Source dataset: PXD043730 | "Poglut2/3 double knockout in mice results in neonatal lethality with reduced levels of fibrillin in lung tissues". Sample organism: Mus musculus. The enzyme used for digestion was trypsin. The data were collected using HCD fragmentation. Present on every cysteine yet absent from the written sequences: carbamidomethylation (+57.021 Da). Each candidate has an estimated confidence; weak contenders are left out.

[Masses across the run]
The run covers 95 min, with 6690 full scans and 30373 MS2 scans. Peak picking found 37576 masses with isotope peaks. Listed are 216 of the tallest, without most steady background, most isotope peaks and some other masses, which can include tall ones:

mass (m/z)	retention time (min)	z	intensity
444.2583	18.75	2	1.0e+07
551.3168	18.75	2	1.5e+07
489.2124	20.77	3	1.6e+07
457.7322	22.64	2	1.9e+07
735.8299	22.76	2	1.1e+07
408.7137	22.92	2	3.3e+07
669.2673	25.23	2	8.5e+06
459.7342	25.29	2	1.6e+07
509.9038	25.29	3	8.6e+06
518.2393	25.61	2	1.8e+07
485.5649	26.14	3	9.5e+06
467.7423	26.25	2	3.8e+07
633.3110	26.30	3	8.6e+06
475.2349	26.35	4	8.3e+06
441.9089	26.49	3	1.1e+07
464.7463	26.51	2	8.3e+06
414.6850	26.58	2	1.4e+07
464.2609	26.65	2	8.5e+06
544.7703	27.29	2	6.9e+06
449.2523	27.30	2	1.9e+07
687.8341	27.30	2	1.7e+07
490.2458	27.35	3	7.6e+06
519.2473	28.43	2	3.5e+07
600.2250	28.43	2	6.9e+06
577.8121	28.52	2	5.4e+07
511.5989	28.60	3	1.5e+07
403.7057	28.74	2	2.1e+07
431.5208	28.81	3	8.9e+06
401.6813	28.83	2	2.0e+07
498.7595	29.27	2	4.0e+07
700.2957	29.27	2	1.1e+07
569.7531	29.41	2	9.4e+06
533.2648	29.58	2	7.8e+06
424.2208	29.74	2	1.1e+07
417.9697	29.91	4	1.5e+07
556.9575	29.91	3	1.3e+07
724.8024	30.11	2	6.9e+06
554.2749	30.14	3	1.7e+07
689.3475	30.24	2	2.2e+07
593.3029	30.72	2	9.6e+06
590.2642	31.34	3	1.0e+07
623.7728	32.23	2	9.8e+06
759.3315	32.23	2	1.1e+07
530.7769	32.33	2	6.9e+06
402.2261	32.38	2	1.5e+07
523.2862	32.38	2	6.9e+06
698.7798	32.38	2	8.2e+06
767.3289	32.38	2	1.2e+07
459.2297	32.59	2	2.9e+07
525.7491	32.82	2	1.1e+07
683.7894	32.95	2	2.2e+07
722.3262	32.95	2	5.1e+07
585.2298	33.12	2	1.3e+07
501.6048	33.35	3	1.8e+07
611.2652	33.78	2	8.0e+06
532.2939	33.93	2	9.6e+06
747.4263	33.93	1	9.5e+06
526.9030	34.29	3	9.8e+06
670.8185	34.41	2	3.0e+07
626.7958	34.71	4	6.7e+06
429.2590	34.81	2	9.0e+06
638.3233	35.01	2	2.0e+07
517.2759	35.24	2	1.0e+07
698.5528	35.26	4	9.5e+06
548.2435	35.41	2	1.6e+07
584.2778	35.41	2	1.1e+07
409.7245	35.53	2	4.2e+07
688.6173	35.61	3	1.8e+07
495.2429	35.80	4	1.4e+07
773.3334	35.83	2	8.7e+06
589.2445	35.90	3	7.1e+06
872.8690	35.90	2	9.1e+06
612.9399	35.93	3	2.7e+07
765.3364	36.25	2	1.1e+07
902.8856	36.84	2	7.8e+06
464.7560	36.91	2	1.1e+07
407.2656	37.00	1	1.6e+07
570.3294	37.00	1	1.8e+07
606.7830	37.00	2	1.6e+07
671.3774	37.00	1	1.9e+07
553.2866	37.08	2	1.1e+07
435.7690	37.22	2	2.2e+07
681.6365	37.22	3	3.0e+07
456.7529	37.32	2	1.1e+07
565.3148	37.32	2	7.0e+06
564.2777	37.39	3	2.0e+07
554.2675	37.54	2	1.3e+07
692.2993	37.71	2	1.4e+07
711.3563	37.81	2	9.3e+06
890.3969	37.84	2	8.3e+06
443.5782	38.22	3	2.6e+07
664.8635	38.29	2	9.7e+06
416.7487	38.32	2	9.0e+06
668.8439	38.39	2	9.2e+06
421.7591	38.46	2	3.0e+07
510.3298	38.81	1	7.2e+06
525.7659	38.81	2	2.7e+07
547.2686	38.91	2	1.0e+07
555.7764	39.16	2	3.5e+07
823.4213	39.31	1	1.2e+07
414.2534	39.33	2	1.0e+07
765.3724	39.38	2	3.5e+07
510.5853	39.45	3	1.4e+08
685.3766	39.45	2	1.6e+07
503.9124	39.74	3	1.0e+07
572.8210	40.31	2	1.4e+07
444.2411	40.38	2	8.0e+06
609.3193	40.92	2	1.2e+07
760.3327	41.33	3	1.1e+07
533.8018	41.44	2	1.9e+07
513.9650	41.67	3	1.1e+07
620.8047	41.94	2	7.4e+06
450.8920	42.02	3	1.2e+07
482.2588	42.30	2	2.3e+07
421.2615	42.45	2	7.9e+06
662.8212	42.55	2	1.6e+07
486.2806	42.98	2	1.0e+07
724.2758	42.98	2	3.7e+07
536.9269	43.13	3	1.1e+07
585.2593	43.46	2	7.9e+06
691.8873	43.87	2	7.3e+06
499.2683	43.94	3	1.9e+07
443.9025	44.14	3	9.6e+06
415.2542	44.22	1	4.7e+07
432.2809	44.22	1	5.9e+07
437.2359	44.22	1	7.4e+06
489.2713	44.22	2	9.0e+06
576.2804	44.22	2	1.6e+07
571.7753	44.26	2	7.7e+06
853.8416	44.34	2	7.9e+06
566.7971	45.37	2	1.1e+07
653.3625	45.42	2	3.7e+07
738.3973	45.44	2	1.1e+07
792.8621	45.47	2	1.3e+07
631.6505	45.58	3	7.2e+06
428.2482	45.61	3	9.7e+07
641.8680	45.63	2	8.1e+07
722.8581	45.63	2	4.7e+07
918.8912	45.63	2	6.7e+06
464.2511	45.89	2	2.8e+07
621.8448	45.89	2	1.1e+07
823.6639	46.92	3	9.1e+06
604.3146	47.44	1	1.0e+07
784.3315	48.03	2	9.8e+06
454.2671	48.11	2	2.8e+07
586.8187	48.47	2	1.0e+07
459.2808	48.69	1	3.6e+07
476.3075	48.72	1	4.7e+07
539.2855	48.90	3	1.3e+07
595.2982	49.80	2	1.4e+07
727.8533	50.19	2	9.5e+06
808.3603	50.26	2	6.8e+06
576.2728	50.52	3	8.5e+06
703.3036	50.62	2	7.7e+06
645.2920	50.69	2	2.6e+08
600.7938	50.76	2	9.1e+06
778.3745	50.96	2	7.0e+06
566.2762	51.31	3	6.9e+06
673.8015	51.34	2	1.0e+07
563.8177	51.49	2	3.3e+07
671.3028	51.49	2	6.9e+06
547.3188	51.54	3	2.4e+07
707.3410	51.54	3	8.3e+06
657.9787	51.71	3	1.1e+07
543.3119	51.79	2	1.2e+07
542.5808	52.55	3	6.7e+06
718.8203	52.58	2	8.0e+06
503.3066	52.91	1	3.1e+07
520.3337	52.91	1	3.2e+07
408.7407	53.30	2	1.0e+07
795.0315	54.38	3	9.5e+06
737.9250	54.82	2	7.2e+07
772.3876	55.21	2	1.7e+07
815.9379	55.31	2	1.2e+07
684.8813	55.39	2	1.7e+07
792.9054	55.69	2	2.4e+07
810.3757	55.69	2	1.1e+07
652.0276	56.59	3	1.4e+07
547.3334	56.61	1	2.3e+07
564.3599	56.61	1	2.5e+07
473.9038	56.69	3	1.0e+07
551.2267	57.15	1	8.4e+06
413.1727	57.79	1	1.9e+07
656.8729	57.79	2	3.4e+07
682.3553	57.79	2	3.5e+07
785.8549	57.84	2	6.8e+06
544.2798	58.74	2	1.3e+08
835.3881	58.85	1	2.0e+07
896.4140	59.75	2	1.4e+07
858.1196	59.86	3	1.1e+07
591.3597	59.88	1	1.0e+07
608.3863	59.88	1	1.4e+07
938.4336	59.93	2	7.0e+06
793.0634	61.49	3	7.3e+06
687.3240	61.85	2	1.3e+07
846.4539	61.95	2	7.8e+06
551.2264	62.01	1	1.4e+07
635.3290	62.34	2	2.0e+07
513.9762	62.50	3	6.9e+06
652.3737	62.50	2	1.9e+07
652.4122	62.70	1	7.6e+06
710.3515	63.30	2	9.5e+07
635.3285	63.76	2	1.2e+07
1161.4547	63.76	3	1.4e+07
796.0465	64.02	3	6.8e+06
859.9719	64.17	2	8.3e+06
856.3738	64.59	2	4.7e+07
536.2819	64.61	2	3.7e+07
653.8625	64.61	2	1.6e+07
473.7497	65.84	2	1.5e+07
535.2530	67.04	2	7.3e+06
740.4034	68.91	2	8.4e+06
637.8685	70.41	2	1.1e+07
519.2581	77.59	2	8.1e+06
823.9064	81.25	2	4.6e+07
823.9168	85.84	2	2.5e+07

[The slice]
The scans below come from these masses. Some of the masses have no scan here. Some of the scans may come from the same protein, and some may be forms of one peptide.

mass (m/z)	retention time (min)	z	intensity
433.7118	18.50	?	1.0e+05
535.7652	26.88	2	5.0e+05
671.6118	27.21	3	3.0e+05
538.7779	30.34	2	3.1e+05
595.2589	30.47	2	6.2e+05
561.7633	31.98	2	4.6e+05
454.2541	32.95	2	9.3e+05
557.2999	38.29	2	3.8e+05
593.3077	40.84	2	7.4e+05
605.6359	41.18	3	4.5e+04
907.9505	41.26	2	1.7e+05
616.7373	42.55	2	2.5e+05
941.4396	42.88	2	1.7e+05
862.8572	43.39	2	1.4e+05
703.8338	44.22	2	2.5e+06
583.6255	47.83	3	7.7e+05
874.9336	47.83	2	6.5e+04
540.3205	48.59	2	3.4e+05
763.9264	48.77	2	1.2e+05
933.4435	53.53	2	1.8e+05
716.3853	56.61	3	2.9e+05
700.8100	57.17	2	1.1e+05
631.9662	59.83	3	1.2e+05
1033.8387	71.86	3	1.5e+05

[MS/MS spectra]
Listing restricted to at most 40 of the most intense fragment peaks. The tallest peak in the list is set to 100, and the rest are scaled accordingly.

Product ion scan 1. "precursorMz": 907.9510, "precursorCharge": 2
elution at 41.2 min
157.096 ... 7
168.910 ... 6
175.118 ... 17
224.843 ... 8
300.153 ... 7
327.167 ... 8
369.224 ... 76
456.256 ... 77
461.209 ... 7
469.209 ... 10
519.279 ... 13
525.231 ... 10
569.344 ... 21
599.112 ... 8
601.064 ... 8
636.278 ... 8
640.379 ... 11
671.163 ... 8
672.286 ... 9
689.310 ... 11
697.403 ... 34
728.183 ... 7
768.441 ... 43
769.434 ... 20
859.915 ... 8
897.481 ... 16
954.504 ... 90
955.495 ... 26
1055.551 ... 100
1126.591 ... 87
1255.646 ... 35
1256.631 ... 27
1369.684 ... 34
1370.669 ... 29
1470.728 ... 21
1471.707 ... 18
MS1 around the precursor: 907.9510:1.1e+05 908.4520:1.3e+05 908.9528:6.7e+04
Top candidate: VGSTTNEATGEAGAISPPR (99%)
Fragment assignments: 157.096 -> b2; 175.118 -> y1; 327.167 -> b4-H2O; 369.224 -> y3; 456.256 -> y4; 519.279 -> y11-H2O++; 569.344 -> y5; 640.379 -> y6; 672.286 -> b7-NH3; 689.310 -> b7; 697.403 -> y7; 768.441 -> y8; 897.481 -> y9; 954.504 -> y10; 1055.551 -> y11; 1126.591 -> y12; 1255.646 -> y13; 1369.684 -> y14; 1470.728 -> y15

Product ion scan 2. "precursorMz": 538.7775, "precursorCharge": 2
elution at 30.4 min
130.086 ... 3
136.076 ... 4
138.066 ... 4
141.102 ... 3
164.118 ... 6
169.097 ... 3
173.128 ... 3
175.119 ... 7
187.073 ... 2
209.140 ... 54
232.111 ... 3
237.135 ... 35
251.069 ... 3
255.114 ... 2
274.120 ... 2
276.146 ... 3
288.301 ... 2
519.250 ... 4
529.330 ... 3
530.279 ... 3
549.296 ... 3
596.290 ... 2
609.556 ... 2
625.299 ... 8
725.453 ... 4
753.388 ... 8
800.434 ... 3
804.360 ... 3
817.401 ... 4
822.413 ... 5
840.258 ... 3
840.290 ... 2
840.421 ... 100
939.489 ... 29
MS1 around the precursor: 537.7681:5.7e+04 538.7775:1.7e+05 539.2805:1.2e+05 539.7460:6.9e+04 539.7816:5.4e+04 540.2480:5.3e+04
Top candidate: HVSGFSSSLR (99%)
Fragment assignments: 175.119 -> y1; 209.140 -> a2; 237.135 -> b2; 549.296 -> y5; 753.388 -> y7; 822.413 -> y8-H2O; 840.421 -> y8; 939.489 -> y9

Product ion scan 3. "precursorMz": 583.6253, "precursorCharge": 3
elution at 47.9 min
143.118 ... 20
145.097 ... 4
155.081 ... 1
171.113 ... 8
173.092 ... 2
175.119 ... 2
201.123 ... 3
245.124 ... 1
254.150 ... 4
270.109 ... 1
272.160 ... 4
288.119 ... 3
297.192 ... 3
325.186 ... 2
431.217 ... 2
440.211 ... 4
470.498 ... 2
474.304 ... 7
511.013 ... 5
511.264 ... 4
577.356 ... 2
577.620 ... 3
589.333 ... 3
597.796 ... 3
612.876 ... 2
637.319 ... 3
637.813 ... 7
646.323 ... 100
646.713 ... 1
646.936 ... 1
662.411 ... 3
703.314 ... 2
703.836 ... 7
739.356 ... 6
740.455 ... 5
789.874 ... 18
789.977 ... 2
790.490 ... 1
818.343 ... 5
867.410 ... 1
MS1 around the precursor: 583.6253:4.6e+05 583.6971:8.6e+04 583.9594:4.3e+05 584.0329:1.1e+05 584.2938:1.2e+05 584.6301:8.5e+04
Top candidate: GLTADPGNRYDDIVSR (99%)
Fragment assignments: 143.118 -> a2; 145.097 -> int(TA-CO); 155.081 -> int(PG); 171.113 -> b2; 173.092 -> int(TA); 175.119 -> y1; 245.124 -> y2-NH3; 254.150 -> b3-H2O; 270.109 -> int(DPG); 272.160 -> b3; 288.119 -> int(TAD); 325.186 -> b4-H2O; 440.211 -> b5-H2O; 474.304 -> y4; 577.620 -> precursor-H2O+++; 589.333 -> y5; 597.796 -> y10++; 637.319 -> y11-H2O++; 637.813 -> y11-NH3++; 646.323 -> y11++; 703.314 -> int(PGNRYD); 703.836 -> y12++; 739.356 -> y13++; 789.874 -> y14++

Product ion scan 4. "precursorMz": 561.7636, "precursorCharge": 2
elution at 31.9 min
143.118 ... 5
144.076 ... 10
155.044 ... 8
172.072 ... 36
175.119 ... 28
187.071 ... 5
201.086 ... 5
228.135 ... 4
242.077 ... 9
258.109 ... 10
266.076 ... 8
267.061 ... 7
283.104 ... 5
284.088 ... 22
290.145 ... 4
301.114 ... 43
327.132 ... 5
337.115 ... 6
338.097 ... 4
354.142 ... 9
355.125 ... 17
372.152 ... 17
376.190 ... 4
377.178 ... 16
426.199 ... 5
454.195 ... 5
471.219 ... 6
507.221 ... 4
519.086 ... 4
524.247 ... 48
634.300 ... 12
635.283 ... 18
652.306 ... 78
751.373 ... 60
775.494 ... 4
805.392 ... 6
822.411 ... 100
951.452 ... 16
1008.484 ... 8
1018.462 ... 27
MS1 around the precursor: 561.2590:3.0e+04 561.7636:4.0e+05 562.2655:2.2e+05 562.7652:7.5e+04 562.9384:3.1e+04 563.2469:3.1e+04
Top candidate: NGEAVQFSDR (99%)
Fragment assignments: 144.076 -> a2; 155.044 -> b2-NH3; 172.072 -> b2; 175.119 -> y1; 187.071 -> int(GE); 201.086 -> int(EA); 228.135 -> int(VQ); 258.109 -> int(GEA); 283.104 -> b3-H2O; 284.088 -> b3-NH3; 290.145 -> y2; 301.114 -> b3; 354.142 -> b4-H2O; 355.125 -> b4-NH3; 372.152 -> b4; 376.190 -> y6++; 377.178 -> y3; 454.195 -> b5-NH3; 471.219 -> b5; 507.221 -> y4-NH3; 524.247 -> y4; 634.300 -> y5-H2O; 635.283 -> y5-NH3; 652.306 -> y5; 751.373 -> y6; 805.392 -> y7-NH3; 822.411 -> y7; 951.452 -> y8; 1008.484 -> y9

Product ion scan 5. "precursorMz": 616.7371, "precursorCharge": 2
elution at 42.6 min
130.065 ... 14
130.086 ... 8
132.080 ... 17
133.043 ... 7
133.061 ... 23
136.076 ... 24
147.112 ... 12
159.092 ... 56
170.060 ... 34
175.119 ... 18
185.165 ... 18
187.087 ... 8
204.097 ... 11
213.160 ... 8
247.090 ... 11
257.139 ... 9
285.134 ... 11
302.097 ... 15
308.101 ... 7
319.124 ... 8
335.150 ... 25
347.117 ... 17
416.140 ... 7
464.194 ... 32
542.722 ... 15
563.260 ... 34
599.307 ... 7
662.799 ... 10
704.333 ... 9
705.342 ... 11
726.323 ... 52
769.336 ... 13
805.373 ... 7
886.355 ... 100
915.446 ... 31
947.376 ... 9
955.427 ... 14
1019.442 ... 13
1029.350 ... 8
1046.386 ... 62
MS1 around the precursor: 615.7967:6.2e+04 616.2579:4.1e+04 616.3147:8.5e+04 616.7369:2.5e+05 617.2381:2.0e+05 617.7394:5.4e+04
Top candidate: WCCYVECR (99%)
Fragment assignments: 133.043 -> imm(C(cam)); 136.076 -> imm(Y); 159.092 -> imm(W); 175.119 -> y1; 319.124 -> a2; 335.150 -> y2; 347.117 -> b2; 464.194 -> y3; 563.260 -> y4; 726.323 -> y5; 886.355 -> y6; 1029.350 -> y7-NH3; 1046.386 -> y7

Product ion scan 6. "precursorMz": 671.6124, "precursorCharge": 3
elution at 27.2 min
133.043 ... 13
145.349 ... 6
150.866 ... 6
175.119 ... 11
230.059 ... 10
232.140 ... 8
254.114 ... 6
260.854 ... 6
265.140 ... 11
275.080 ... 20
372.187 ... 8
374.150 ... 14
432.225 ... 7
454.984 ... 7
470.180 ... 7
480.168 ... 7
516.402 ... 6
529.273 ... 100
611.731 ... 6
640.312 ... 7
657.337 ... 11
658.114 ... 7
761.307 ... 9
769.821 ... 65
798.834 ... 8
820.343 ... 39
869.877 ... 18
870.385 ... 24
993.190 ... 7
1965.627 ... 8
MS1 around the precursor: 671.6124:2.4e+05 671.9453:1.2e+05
Top candidate: CNVTPCENTECRDTTR (90%)
Fragment assignments: 133.043 -> a1; 175.119 -> y1; 275.080 -> b2; 374.150 -> b3; 769.821 -> y12++; 820.343 -> y13++; 869.877 -> y14++; 870.385 -> y14++ M+1

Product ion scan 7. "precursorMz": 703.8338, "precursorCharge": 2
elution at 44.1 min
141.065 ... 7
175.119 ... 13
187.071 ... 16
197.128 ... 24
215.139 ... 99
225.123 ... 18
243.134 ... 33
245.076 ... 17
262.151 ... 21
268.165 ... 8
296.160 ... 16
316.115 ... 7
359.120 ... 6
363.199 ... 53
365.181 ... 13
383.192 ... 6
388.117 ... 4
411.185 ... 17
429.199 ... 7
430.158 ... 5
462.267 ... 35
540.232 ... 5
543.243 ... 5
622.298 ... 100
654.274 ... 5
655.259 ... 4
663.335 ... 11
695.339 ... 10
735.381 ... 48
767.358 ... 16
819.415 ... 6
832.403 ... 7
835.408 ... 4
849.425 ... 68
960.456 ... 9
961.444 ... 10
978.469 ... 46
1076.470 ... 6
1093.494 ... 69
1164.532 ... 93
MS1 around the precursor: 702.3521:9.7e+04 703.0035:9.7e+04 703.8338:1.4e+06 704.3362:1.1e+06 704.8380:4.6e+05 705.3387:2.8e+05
Top candidate: ELADENLCVTSR (99%)
Fragment assignments: 175.119 -> y1; 187.071 -> int(AD); 215.139 -> a2; 225.123 -> b2-H2O; 243.134 -> b2; 245.076 -> int(DE); 262.151 -> y2; 296.160 -> b3-H2O; 316.115 -> int(ADE); 359.120 -> int(DEN); 363.199 -> y3; 411.185 -> b4-H2O; 429.199 -> b4; 430.158 -> int(ADEN); 462.267 -> y4; 540.232 -> b5-H2O; 622.298 -> y5; 654.274 -> b6-H2O; 655.259 -> b6-NH3; 735.381 -> y6; 767.358 -> b7-H2O; 832.403 -> y7-NH3; 849.425 -> y7; 960.456 -> y8-H2O; 961.444 -> y8-NH3; 978.469 -> y8; 1076.470 -> y9-NH3; 1093.494 -> y9; 1164.532 -> y10

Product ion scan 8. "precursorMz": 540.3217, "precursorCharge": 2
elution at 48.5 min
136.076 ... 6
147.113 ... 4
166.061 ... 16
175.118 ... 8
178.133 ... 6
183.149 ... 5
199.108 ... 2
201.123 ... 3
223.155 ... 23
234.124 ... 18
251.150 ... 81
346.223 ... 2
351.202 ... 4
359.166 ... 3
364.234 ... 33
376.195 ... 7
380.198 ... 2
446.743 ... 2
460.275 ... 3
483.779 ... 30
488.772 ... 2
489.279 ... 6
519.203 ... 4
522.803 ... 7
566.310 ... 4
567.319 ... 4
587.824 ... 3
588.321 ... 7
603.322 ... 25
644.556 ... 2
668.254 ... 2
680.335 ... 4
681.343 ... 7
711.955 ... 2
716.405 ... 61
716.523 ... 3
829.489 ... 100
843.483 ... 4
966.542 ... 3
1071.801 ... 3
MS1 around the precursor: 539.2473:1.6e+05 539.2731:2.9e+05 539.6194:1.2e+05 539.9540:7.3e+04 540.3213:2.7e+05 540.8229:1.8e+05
Top candidate: LHLNSNLLR (75%)
Fragment assignments: 175.118 -> y1; 223.155 -> a2; 251.150 -> b2; 346.223 -> b3-H2O; 364.234 -> b3; 483.779 -> y8++; 716.405 -> y6; 829.489 -> y7; 966.542 -> y8

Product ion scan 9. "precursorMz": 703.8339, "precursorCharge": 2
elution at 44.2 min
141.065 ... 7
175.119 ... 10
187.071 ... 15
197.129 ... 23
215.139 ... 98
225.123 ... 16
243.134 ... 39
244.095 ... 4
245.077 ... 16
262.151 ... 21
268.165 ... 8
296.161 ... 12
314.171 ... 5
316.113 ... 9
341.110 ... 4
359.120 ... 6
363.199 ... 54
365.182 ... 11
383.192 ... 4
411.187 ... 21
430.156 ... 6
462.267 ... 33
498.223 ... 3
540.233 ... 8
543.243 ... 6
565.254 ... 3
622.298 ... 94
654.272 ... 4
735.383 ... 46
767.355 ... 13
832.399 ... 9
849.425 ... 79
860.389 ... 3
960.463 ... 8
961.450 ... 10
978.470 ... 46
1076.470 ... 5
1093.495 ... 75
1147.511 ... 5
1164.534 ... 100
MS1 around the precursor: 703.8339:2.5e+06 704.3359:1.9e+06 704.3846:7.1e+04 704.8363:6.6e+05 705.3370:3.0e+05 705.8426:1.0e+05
Same precursor as scan 7 and at about the same time. Shared peaks include scan 7's y3, y4, y5, y6, y7, y8, y9 and y10.
Top candidate: ELADENLCVTSR (99%)
Fragment assignments: 175.119 -> y1; 187.071 -> int(AD); 215.139 -> a2; 225.123 -> b2-H2O; 243.134 -> b2; 244.095 -> int(EN); 245.077 -> int(DE); 262.151 -> y2; 296.161 -> b3-H2O; 314.171 -> b3; 316.113 -> int(ADE); 341.110 -> int(DEN-H2O); 359.120 -> int(DEN); 363.199 -> y3; 411.187 -> b4-H2O; 430.156 -> int(ADEN); 462.267 -> y4; 540.233 -> b5-H2O; 622.298 -> y5; 654.272 -> b6-H2O; 735.383 -> y6; 767.355 -> b7-H2O; 832.399 -> y7-NH3; 849.425 -> y7; 960.463 -> y8-H2O; 961.450 -> y8-NH3; 978.470 -> y8; 1076.470 -> y9-NH3; 1093.495 -> y9; 1147.511 -> y10-NH3; 1164.534 -> y10

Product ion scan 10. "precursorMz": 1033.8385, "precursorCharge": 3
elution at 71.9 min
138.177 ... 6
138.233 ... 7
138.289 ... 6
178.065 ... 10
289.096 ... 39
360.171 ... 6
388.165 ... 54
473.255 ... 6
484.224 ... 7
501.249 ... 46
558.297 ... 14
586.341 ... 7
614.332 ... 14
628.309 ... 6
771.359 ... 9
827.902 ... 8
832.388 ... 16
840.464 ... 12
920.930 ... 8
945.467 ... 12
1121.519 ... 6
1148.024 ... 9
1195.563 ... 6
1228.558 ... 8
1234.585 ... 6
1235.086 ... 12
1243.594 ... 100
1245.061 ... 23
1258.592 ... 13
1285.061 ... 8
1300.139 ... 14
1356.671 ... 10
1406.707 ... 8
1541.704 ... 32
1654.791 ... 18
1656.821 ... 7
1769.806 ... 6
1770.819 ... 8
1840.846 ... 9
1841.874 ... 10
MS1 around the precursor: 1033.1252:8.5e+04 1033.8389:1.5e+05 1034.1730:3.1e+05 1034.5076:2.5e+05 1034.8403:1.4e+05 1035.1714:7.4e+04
Top candidate: CQVLLPFSQSVADLPADECEGPKPASQR (90%)
Fragment assignments: 289.096 -> b2; 360.171 -> a3; 388.165 -> b3; 473.255 -> a4; 484.224 -> b4-NH3; 501.249 -> b4; 558.297 -> y5; 586.341 -> a5; 614.332 -> b5; 771.359 -> y14++; 827.902 -> y15++; 840.464 -> y8; 920.930 -> y17++; 1121.519 -> y21++; 1234.585 -> y23-H2O++; 1235.086 -> y23-NH3++; 1243.594 -> y23++; 1258.592 -> y11; 1300.139 -> y24++; 1356.671 -> y25++; 1541.704 -> y14; 1654.791 -> y15; 1769.806 -> y16; 1770.819 -> y16 M+1; 1840.846 -> y17; 1841.874 -> b17

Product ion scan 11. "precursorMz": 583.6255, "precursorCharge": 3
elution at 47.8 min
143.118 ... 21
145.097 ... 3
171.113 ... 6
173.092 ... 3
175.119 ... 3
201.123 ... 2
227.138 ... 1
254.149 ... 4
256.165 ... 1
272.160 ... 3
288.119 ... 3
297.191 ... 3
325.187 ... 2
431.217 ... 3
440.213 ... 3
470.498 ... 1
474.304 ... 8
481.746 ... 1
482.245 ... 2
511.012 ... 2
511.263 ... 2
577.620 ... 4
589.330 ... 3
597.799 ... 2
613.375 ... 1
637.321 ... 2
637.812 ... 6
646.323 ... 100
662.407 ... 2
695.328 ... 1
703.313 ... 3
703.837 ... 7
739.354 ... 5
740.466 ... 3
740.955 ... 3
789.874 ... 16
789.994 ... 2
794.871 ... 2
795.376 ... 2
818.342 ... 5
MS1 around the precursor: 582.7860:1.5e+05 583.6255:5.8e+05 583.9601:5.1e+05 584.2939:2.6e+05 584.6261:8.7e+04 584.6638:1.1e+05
Same precursor as scan 3 and at about the same time. Recurring here: that scan's y1, y4, y5, y10++, y11++, y12++, y13++ and y14++.
Top candidate: GLTADPGNRYDDIVSR (99%)
Fragment assignments: 143.118 -> a2; 145.097 -> int(TA-CO); 171.113 -> b2; 173.092 -> int(TA); 175.119 -> y1; 254.149 -> b3-H2O; 272.160 -> b3; 288.119 -> int(TAD); 325.187 -> b4-H2O; 440.213 -> b5-H2O; 474.304 -> y4; 577.620 -> precursor-H2O+++; 589.330 -> y5; 597.799 -> y10++; 637.321 -> y11-H2O++; 637.812 -> y11-NH3++; 646.323 -> y11++; 695.328 -> y12-NH3++; 703.313 -> int(PGNRYD); 703.837 -> y12++; 739.354 -> y13++; 789.874 -> y14++

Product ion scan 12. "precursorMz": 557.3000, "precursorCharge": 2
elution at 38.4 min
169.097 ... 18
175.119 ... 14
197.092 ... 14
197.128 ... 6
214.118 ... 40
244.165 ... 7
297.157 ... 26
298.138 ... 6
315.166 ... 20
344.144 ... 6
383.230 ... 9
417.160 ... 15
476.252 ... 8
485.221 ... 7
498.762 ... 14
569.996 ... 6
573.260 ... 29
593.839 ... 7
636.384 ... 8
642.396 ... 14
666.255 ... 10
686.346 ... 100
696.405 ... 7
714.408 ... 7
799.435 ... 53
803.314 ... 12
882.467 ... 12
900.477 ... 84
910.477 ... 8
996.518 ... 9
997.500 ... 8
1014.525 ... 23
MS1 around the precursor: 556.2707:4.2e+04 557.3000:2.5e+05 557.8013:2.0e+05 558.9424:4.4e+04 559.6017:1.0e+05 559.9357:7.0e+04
Top candidate: VNTLIRPDGE (99%)
Fragment assignments: 197.092 -> b2-NH3; 214.118 -> b2; 297.157 -> b3-H2O; 298.138 -> b3-NH3; 315.166 -> b3; 417.160 -> y4; 498.762 -> y9-H2O++; 573.260 -> y5; 686.346 -> y6; 799.435 -> y7; 882.467 -> y8-H2O; 900.477 -> y8; 996.518 -> y9-H2O; 997.500 -> y9-NH3; 1014.525 -> y9

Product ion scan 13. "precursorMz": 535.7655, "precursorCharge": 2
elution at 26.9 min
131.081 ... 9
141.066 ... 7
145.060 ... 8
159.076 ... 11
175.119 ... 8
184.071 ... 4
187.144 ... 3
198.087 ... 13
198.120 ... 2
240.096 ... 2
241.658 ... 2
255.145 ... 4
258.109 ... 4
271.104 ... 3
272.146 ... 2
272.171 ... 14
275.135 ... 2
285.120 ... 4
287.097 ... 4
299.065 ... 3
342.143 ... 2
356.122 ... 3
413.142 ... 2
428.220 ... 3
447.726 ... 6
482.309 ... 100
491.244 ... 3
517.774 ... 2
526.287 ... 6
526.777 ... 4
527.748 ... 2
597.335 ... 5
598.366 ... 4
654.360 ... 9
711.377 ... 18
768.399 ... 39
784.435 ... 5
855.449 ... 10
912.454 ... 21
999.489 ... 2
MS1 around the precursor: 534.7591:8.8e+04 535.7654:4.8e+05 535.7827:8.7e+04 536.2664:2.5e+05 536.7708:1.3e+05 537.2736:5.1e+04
Top candidate: ASGSGGGDPLPR (99%)
Fragment assignments: 131.081 -> a2; 141.066 -> b2-H2O; 145.060 -> int(SG); 159.076 -> b2; 175.119 -> y1; 198.087 -> b3-H2O; 255.145 -> y2-NH3; 272.171 -> y2; 285.120 -> b4-H2O; 287.097 -> int(GGGD); 342.143 -> b5-H2O; 428.220 -> y9++; 447.726 -> y10-H2O++; 482.309 -> y4; 491.244 -> y11-H2O++; 597.335 -> y5; 654.360 -> y6; 711.377 -> y7; 768.399 -> y8; 912.454 -> y10; 999.489 -> y11

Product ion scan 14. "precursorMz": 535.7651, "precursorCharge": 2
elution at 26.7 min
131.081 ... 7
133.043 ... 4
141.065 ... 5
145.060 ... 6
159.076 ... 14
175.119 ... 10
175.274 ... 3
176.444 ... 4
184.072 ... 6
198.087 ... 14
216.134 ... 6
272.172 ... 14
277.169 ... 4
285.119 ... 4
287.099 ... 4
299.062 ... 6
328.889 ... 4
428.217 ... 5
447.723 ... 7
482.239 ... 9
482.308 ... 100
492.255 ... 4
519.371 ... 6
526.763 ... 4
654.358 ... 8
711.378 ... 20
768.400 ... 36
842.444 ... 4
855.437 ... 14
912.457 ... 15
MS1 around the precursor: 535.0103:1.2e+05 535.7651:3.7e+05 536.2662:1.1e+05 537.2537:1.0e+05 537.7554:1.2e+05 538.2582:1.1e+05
Same precursor as scan 13 and at about the same time. Shared peaks include scan 13's y1, y2, y4, y6, y7, y8, y9++ and y10.
Top candidate: ASGSGGGDPLPR (99%)
Fragment assignments: 131.081 -> a2; 141.065 -> b2-H2O; 145.060 -> int(SG); 159.076 -> b2; 175.119 -> y1; 198.087 -> b3-H2O; 272.172 -> y2; 285.119 -> b4-H2O; 287.099 -> int(GGGD); 428.217 -> y9++; 447.723 -> y10-H2O++; 482.308 -> y4; 526.763 -> precursor-H2O++; 654.358 -> y6; 711.378 -> y7; 768.400 -> y8; 855.437 -> y9; 912.457 -> y10

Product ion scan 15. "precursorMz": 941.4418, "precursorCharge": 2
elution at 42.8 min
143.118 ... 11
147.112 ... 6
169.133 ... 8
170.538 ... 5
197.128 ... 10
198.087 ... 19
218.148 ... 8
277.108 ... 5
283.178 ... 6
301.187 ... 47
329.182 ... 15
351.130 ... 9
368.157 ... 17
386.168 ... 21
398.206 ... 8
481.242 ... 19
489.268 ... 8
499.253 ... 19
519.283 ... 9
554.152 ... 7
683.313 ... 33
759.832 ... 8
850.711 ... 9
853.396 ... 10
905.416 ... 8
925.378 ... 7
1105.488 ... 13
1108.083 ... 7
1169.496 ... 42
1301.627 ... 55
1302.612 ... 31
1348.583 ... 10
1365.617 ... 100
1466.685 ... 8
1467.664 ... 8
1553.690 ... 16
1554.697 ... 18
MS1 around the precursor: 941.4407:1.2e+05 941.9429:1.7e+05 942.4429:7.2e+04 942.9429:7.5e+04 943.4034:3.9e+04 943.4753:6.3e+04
Top candidate: ASGISTPVSNDM[Oxidation]CSQLAK (90%)
Fragment assignments: 147.112 -> y1; 169.133 -> int(PV-CO); 197.128 -> int(PV); 198.087 -> b3-H2O; 218.148 -> y2; 301.187 -> a4; 329.182 -> b4; 398.206 -> b5-H2O; 499.253 -> b6-H2O; 683.313 -> y12++; 853.396 -> y7; 1169.496 -> y10; 1348.583 -> y12-NH3; 1365.617 -> y12; 1466.685 -> y13; 1553.690 -> y14; 1554.697 -> y14 M+1

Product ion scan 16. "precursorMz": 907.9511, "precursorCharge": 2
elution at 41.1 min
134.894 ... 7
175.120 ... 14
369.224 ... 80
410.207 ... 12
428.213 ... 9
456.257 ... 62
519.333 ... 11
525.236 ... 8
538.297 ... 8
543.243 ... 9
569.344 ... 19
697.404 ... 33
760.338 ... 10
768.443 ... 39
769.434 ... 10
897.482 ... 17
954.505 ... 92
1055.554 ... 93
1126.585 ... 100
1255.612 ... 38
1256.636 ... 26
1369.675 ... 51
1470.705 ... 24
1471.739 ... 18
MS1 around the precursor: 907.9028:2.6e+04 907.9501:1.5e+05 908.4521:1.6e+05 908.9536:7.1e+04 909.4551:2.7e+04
The same precursor as scan 1 and at about the same time. The peaks in common include scan 1's y7, y8, y9, y10, y11, y12, y14 and y15.
Top candidate: VGSTTNEATGEAGAISPPR (99%)
Fragment assignments: 175.120 -> y1; 369.224 -> y3; 428.213 -> b5-H2O; 456.257 -> y4; 543.243 -> b6-NH3; 569.344 -> y5; 697.404 -> y7; 760.338 -> b8; 768.443 -> y8; 897.482 -> y9; 954.505 -> y10; 1055.554 -> y11; 1126.585 -> y12; 1255.612 -> y13; 1369.675 -> y14; 1470.705 -> y15

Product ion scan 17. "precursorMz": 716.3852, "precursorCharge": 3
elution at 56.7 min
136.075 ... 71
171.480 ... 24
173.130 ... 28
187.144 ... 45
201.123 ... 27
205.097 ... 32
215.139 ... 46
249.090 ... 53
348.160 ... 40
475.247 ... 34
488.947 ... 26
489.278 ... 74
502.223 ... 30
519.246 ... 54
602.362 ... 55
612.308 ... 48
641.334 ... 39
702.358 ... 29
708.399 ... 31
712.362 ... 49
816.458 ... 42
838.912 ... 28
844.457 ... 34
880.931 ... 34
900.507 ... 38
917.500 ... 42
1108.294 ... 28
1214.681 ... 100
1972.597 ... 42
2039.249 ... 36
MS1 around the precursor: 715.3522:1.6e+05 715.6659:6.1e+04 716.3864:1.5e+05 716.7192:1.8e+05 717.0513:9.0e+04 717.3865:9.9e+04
Top candidate: M[Oxidation]TVLNTEKPTVTVDIGGTVR (90%)
Fragment assignments: 249.090 -> b2; 348.160 -> b3; 489.278 -> y5; 602.362 -> y6; 816.458 -> y8; 917.500 -> y9; 1214.681 -> y12

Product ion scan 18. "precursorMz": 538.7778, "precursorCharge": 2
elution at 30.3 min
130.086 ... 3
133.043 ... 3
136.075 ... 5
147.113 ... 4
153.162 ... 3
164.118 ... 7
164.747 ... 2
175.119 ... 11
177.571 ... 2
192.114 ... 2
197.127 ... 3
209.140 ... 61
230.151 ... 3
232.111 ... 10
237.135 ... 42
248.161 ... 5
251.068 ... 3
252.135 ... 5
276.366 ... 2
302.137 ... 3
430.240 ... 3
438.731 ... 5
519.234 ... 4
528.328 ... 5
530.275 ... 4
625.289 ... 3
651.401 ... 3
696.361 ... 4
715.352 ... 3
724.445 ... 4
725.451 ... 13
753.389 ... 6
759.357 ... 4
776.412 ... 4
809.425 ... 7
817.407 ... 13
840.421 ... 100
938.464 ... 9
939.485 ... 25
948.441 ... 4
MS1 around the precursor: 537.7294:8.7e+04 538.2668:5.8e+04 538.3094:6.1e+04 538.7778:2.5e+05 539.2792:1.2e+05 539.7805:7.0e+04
The same precursor as scan 2 and at about the same time. The peaks in common include scan 2's b2, y1, y7, y8 and y9.
Top candidate: HVSGFSSSLR (99%)
Fragment assignments: 175.119 -> y1; 209.140 -> a2; 237.135 -> b2; 696.361 -> y6; 753.389 -> y7; 840.421 -> y8; 939.485 -> y9

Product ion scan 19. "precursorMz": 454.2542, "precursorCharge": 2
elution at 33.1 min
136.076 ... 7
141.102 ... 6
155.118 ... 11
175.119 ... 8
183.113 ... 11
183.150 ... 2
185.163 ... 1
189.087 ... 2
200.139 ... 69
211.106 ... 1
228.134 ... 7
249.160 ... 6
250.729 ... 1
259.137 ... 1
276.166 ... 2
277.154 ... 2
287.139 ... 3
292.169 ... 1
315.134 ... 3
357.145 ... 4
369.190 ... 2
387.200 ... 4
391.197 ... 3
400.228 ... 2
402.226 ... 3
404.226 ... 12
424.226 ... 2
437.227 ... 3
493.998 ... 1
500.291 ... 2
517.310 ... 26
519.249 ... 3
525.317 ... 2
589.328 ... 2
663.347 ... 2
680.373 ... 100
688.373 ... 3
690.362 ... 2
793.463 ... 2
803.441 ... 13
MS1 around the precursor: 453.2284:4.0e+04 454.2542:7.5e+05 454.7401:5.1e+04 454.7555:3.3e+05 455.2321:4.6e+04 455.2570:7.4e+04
Top candidate: NIYIQTR (99%)
Fragment assignments: 136.076 -> imm(Y); 175.119 -> y1; 200.139 -> a2; 211.106 -> b2-NH3; 228.134 -> b2; 249.160 -> int(IY-CO); 259.137 -> y2-NH3; 276.166 -> y2; 277.154 -> int(IY); 387.200 -> y3-NH3; 391.197 -> b3; 404.226 -> y3; 517.310 -> y4; 663.347 -> y5-NH3; 680.373 -> y5; 793.463 -> y6

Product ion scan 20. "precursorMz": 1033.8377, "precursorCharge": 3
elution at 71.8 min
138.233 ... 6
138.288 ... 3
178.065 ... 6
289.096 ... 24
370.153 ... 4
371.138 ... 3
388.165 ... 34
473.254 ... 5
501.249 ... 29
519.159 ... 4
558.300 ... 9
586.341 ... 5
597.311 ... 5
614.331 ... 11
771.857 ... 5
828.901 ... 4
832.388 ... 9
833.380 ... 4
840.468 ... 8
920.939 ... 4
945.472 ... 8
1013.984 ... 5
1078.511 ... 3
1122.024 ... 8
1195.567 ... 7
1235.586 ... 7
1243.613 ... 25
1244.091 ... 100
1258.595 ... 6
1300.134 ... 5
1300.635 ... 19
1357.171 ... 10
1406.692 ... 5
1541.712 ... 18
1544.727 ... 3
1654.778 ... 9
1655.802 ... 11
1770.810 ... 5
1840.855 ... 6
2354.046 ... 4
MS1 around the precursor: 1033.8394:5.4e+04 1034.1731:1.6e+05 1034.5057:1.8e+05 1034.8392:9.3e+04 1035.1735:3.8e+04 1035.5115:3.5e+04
The same precursor as scan 10 and at about the same time. The peaks in common include scan 10's y5, y8, y11, y14, y15, y17, y17++ and y24++.
Top candidate: CQVLLPFSQSVADLPADECEGPKPASQR (90%)
Fragment assignments: 289.096 -> b2; 370.153 -> b3-H2O; 371.138 -> b3-NH3; 388.165 -> b3; 473.254 -> a4; 501.249 -> b4; 558.300 -> y5; 586.341 -> a5; 597.311 -> b5-NH3; 614.331 -> b5; 840.468 -> y8; 920.939 -> y17++; 945.472 -> b8; 1013.984 -> y19++; 1258.595 -> y11; 1300.134 -> y24++; 1541.712 -> y14; 1654.778 -> y15; 1840.855 -> y17

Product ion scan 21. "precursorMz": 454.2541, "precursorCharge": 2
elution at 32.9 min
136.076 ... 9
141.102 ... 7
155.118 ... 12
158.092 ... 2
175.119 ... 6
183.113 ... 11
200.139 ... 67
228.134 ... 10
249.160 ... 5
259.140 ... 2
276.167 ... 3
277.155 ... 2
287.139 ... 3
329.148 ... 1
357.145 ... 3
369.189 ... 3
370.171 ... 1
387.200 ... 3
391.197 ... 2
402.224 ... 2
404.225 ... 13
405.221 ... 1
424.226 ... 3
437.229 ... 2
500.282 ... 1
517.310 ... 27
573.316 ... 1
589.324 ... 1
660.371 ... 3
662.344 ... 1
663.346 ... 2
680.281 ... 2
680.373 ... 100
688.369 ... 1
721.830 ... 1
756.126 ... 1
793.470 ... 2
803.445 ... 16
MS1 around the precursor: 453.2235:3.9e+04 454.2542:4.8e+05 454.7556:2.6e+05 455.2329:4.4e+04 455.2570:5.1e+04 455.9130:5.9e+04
The same precursor as scan 19 and at about the same time. Shared peaks include scan 19's b2, b3, y1, y2, y3, y4 and y5.
Top candidate: NIYIQTR (99%)
Fragment assignments: 136.076 -> imm(Y); 158.092 -> y1-NH3; 175.119 -> y1; 200.139 -> a2; 228.134 -> b2; 249.160 -> int(IY-CO); 259.140 -> y2-NH3; 276.167 -> y2; 277.155 -> int(IY); 387.200 -> y3-NH3; 391.197 -> b3; 404.225 -> y3; 500.282 -> y4-NH3; 517.310 -> y4; 663.346 -> y5-NH3; 680.373 -> y5

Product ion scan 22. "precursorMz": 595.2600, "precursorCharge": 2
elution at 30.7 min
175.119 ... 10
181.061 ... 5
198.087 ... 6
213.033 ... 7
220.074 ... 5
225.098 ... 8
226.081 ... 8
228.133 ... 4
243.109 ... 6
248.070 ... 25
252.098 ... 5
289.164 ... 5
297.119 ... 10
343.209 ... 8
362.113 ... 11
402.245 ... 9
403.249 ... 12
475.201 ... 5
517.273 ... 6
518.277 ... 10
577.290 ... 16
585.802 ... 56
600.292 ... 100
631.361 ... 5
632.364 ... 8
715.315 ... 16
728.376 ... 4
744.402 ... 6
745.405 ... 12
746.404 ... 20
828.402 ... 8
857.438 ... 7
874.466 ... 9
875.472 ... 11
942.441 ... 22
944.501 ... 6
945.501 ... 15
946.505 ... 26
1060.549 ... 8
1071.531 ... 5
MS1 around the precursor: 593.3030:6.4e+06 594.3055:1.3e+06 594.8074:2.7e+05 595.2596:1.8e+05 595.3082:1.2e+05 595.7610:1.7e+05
Top candidate: SCNLDPCPAR (99%)
Fragment assignments: 175.119 -> y1; 220.074 -> a2; 248.070 -> b2; 343.209 -> y3; 362.113 -> b3; 475.201 -> b4; 600.292 -> y5; 715.315 -> y6; 828.402 -> y7; 942.441 -> y8

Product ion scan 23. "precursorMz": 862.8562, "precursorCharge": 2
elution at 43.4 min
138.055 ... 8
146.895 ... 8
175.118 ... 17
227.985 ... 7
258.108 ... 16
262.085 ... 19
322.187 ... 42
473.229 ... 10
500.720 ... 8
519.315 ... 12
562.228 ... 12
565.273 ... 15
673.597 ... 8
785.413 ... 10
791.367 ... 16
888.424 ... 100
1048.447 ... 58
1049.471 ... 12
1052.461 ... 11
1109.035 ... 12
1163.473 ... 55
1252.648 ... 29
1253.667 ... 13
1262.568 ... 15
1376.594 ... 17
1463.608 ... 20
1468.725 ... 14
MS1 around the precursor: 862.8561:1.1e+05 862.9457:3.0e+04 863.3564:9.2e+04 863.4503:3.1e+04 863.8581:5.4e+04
Top candidate: TCSNVDCPPEAGDFR (99%)
Fragment assignments: 175.118 -> y1; 258.108 -> int(EAG); 262.085 -> b2; 322.187 -> y2; 562.228 -> b5; 565.273 -> y5; 791.367 -> y7; 888.424 -> y8; 1048.447 -> y9; 1163.473 -> y10; 1376.594 -> y12; 1463.608 -> y13

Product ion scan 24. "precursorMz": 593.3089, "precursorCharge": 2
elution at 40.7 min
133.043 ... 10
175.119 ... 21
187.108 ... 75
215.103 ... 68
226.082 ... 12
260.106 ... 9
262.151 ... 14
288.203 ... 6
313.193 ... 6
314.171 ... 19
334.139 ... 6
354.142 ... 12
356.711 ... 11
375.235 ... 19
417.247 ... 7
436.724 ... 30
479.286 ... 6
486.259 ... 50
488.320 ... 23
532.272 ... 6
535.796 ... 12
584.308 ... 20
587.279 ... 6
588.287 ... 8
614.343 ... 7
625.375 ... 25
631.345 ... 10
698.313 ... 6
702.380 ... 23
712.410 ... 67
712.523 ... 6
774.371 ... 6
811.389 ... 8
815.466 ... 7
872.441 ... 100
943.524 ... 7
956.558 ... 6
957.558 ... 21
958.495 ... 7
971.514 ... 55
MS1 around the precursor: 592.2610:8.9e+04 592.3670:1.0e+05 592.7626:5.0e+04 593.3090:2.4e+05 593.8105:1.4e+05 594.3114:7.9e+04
Top candidate: DVVCSHLLSR (99%)
Fragment assignments: 133.043 -> imm(C(cam)); 175.119 -> y1; 187.108 -> a2; 215.103 -> b2; 260.106 -> int(VC); 262.151 -> y2; 313.193 -> y5++; 314.171 -> b3; 356.711 -> y6++; 375.235 -> y3; 436.724 -> y7++; 486.259 -> y8++; 488.320 -> y4; 535.796 -> y9++; 625.375 -> y5; 712.410 -> y6; 872.441 -> y7; 971.514 -> y8

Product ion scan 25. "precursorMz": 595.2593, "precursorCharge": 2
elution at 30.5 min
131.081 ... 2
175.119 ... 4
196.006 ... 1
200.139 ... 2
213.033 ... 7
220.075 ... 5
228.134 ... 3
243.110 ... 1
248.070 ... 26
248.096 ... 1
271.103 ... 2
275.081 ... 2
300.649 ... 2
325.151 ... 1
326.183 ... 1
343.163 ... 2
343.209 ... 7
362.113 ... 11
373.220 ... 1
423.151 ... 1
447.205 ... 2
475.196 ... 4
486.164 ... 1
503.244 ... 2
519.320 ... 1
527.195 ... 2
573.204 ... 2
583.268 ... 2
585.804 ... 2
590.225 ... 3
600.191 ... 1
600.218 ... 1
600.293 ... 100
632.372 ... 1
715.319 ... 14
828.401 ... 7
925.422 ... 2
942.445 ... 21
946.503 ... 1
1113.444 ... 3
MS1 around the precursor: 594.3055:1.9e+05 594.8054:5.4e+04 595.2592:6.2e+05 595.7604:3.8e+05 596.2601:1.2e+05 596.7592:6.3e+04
The same precursor as scan 22 and at about the same time. Shared peaks include scan 22's b3, b4, y1, y3, y5, y6, y7 and y8.
Top candidate: SCNLDPCPAR (99%)
Fragment assignments: 175.119 -> y1; 200.139 -> int(NL-CO); 220.075 -> a2; 228.134 -> int(NL); 248.070 -> b2; 275.081 -> int(CN); 300.649 -> y5++; 326.183 -> y3-NH3; 343.163 -> int(NLD); 343.209 -> y3; 362.113 -> b3; 447.205 -> a4; 475.196 -> b4; 503.244 -> y4; 583.268 -> y5-NH3; 590.225 -> b5; 600.293 -> y5; 715.319 -> y6; 828.401 -> y7; 925.422 -> y8-NH3; 942.445 -> y8

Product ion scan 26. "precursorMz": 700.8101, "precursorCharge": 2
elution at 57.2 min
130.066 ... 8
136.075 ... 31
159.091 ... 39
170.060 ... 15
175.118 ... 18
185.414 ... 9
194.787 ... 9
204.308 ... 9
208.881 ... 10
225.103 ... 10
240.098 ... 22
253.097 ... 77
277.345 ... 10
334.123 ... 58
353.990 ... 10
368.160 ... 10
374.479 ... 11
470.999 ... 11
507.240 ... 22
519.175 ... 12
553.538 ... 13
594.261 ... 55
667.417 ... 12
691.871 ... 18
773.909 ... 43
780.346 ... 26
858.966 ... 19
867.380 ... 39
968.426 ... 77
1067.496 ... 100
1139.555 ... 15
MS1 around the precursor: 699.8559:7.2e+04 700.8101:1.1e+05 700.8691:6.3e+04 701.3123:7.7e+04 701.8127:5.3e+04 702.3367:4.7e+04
Top candidate: WM[Oxidation]VTSWSACTR (99%)
Fragment assignments: 159.091 -> imm(W); 175.118 -> y1; 334.123 -> b2; 507.240 -> y4; 594.261 -> y5; 780.346 -> y6; 867.380 -> y7; 968.426 -> y8; 1067.496 -> y9

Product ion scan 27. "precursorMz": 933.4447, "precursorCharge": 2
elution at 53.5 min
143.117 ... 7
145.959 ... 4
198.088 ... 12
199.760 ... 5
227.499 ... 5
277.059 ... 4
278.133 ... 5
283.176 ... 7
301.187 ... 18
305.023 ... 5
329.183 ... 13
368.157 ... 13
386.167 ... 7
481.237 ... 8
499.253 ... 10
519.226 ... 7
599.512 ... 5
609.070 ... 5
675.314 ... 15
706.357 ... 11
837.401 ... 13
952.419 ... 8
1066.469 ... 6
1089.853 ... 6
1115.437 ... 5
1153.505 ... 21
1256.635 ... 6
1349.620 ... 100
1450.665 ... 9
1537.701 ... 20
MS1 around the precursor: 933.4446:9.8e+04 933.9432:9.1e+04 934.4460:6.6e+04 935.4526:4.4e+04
Relative to scan 15, the neutral mass is about 15.99 Da lighter. Recurring here: that scan's b4. Moved by the same mass, divided by the ion's charge: scan 15's y7 to 837.401, y10 to 1153.505, y12 to 1349.620, y12++ to 675.314, y13 to 1450.665.
Top candidate: ASGISTPVSNDMCSQLAK (90%)
Fragment assignments: 198.088 -> b3-H2O; 301.187 -> a4; 329.183 -> b4; 499.253 -> b6-H2O; 675.314 -> y12++; 706.357 -> y6; 837.401 -> y7; 952.419 -> y8; 1066.469 -> y9; 1153.505 -> y10; 1349.620 -> y12; 1450.665 -> y13; 1537.701 -> y14

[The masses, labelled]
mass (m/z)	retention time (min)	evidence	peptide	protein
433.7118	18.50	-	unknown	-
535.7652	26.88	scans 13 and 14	ASGSGGGDPLPR	Wnt9a
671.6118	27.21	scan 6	CNVTPCENTECRDTTR	Adamtsl1
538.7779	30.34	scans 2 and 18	HVSGFSSSLR	Adamtsl1
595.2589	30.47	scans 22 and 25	SCNLDPCPAR	a variant or close relative of Adamtsl1
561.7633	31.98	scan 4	NGEAVQFSDR	Adamtsl1
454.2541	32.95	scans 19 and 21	NIYIQTR	Adamtsl1
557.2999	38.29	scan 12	VNTLIRPDGE	Rpl23a
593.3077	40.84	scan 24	DVVCSHLLSR	a variant or close relative of Adamtsl1
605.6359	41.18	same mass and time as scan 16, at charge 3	VGSTTNEATGEAGAISPPR	Wnt9a
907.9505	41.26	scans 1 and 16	VGSTTNEATGEAGAISPPR	Wnt9a
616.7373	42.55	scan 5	WCCYVECR	Wnt9a
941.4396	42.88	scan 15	ASGISTPVSNDM[Oxidation]CSQLAK	Adamtsl1
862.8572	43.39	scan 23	TCSNVDCPPEAGDFR	Adamtsl1
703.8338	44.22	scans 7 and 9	ELADENLCVTSR	Adamtsl1
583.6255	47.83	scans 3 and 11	GLTADPGNRYDDIVSR	Adamtsl1
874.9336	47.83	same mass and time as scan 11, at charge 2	GLTADPGNRYDDIVSR	Adamtsl1
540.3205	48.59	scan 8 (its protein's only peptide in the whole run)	LHLNSNLLR (uncertain)	Lrrn2, if the peptide is right (rests on one peptide)
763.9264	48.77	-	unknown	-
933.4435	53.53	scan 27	ASGISTPVSNDMCSQLAK	Adamtsl1
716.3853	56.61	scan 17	M[Oxidation]TVLNTEKPTVTVDIGGTVR	Adamtsl1
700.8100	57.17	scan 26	WM[Oxidation]VTSWSACTR	Adamtsl1
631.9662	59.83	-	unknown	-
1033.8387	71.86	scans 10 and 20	CQVLLPFSQSVADLPADECEGPKPASQR	Adamtsl1

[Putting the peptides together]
- Scans 1, 5, 13, 14 and 16: 3 peptides of Protein Wnt-9a (Wnt9a, Q8R5M2). These scans cover residues 253-271, 274-285 and 345-352 of its 365 residues.
- Scans 2, 3, 4, 6, 7, 9, 10, 11, 15, 17, 18, 19, 20, 21, 22, 23, 24, 25, 26 and 27: 13 peptides of ADAMTS-like protein 1 (Adamtsl1, Q8BLI0) or of its close relatives.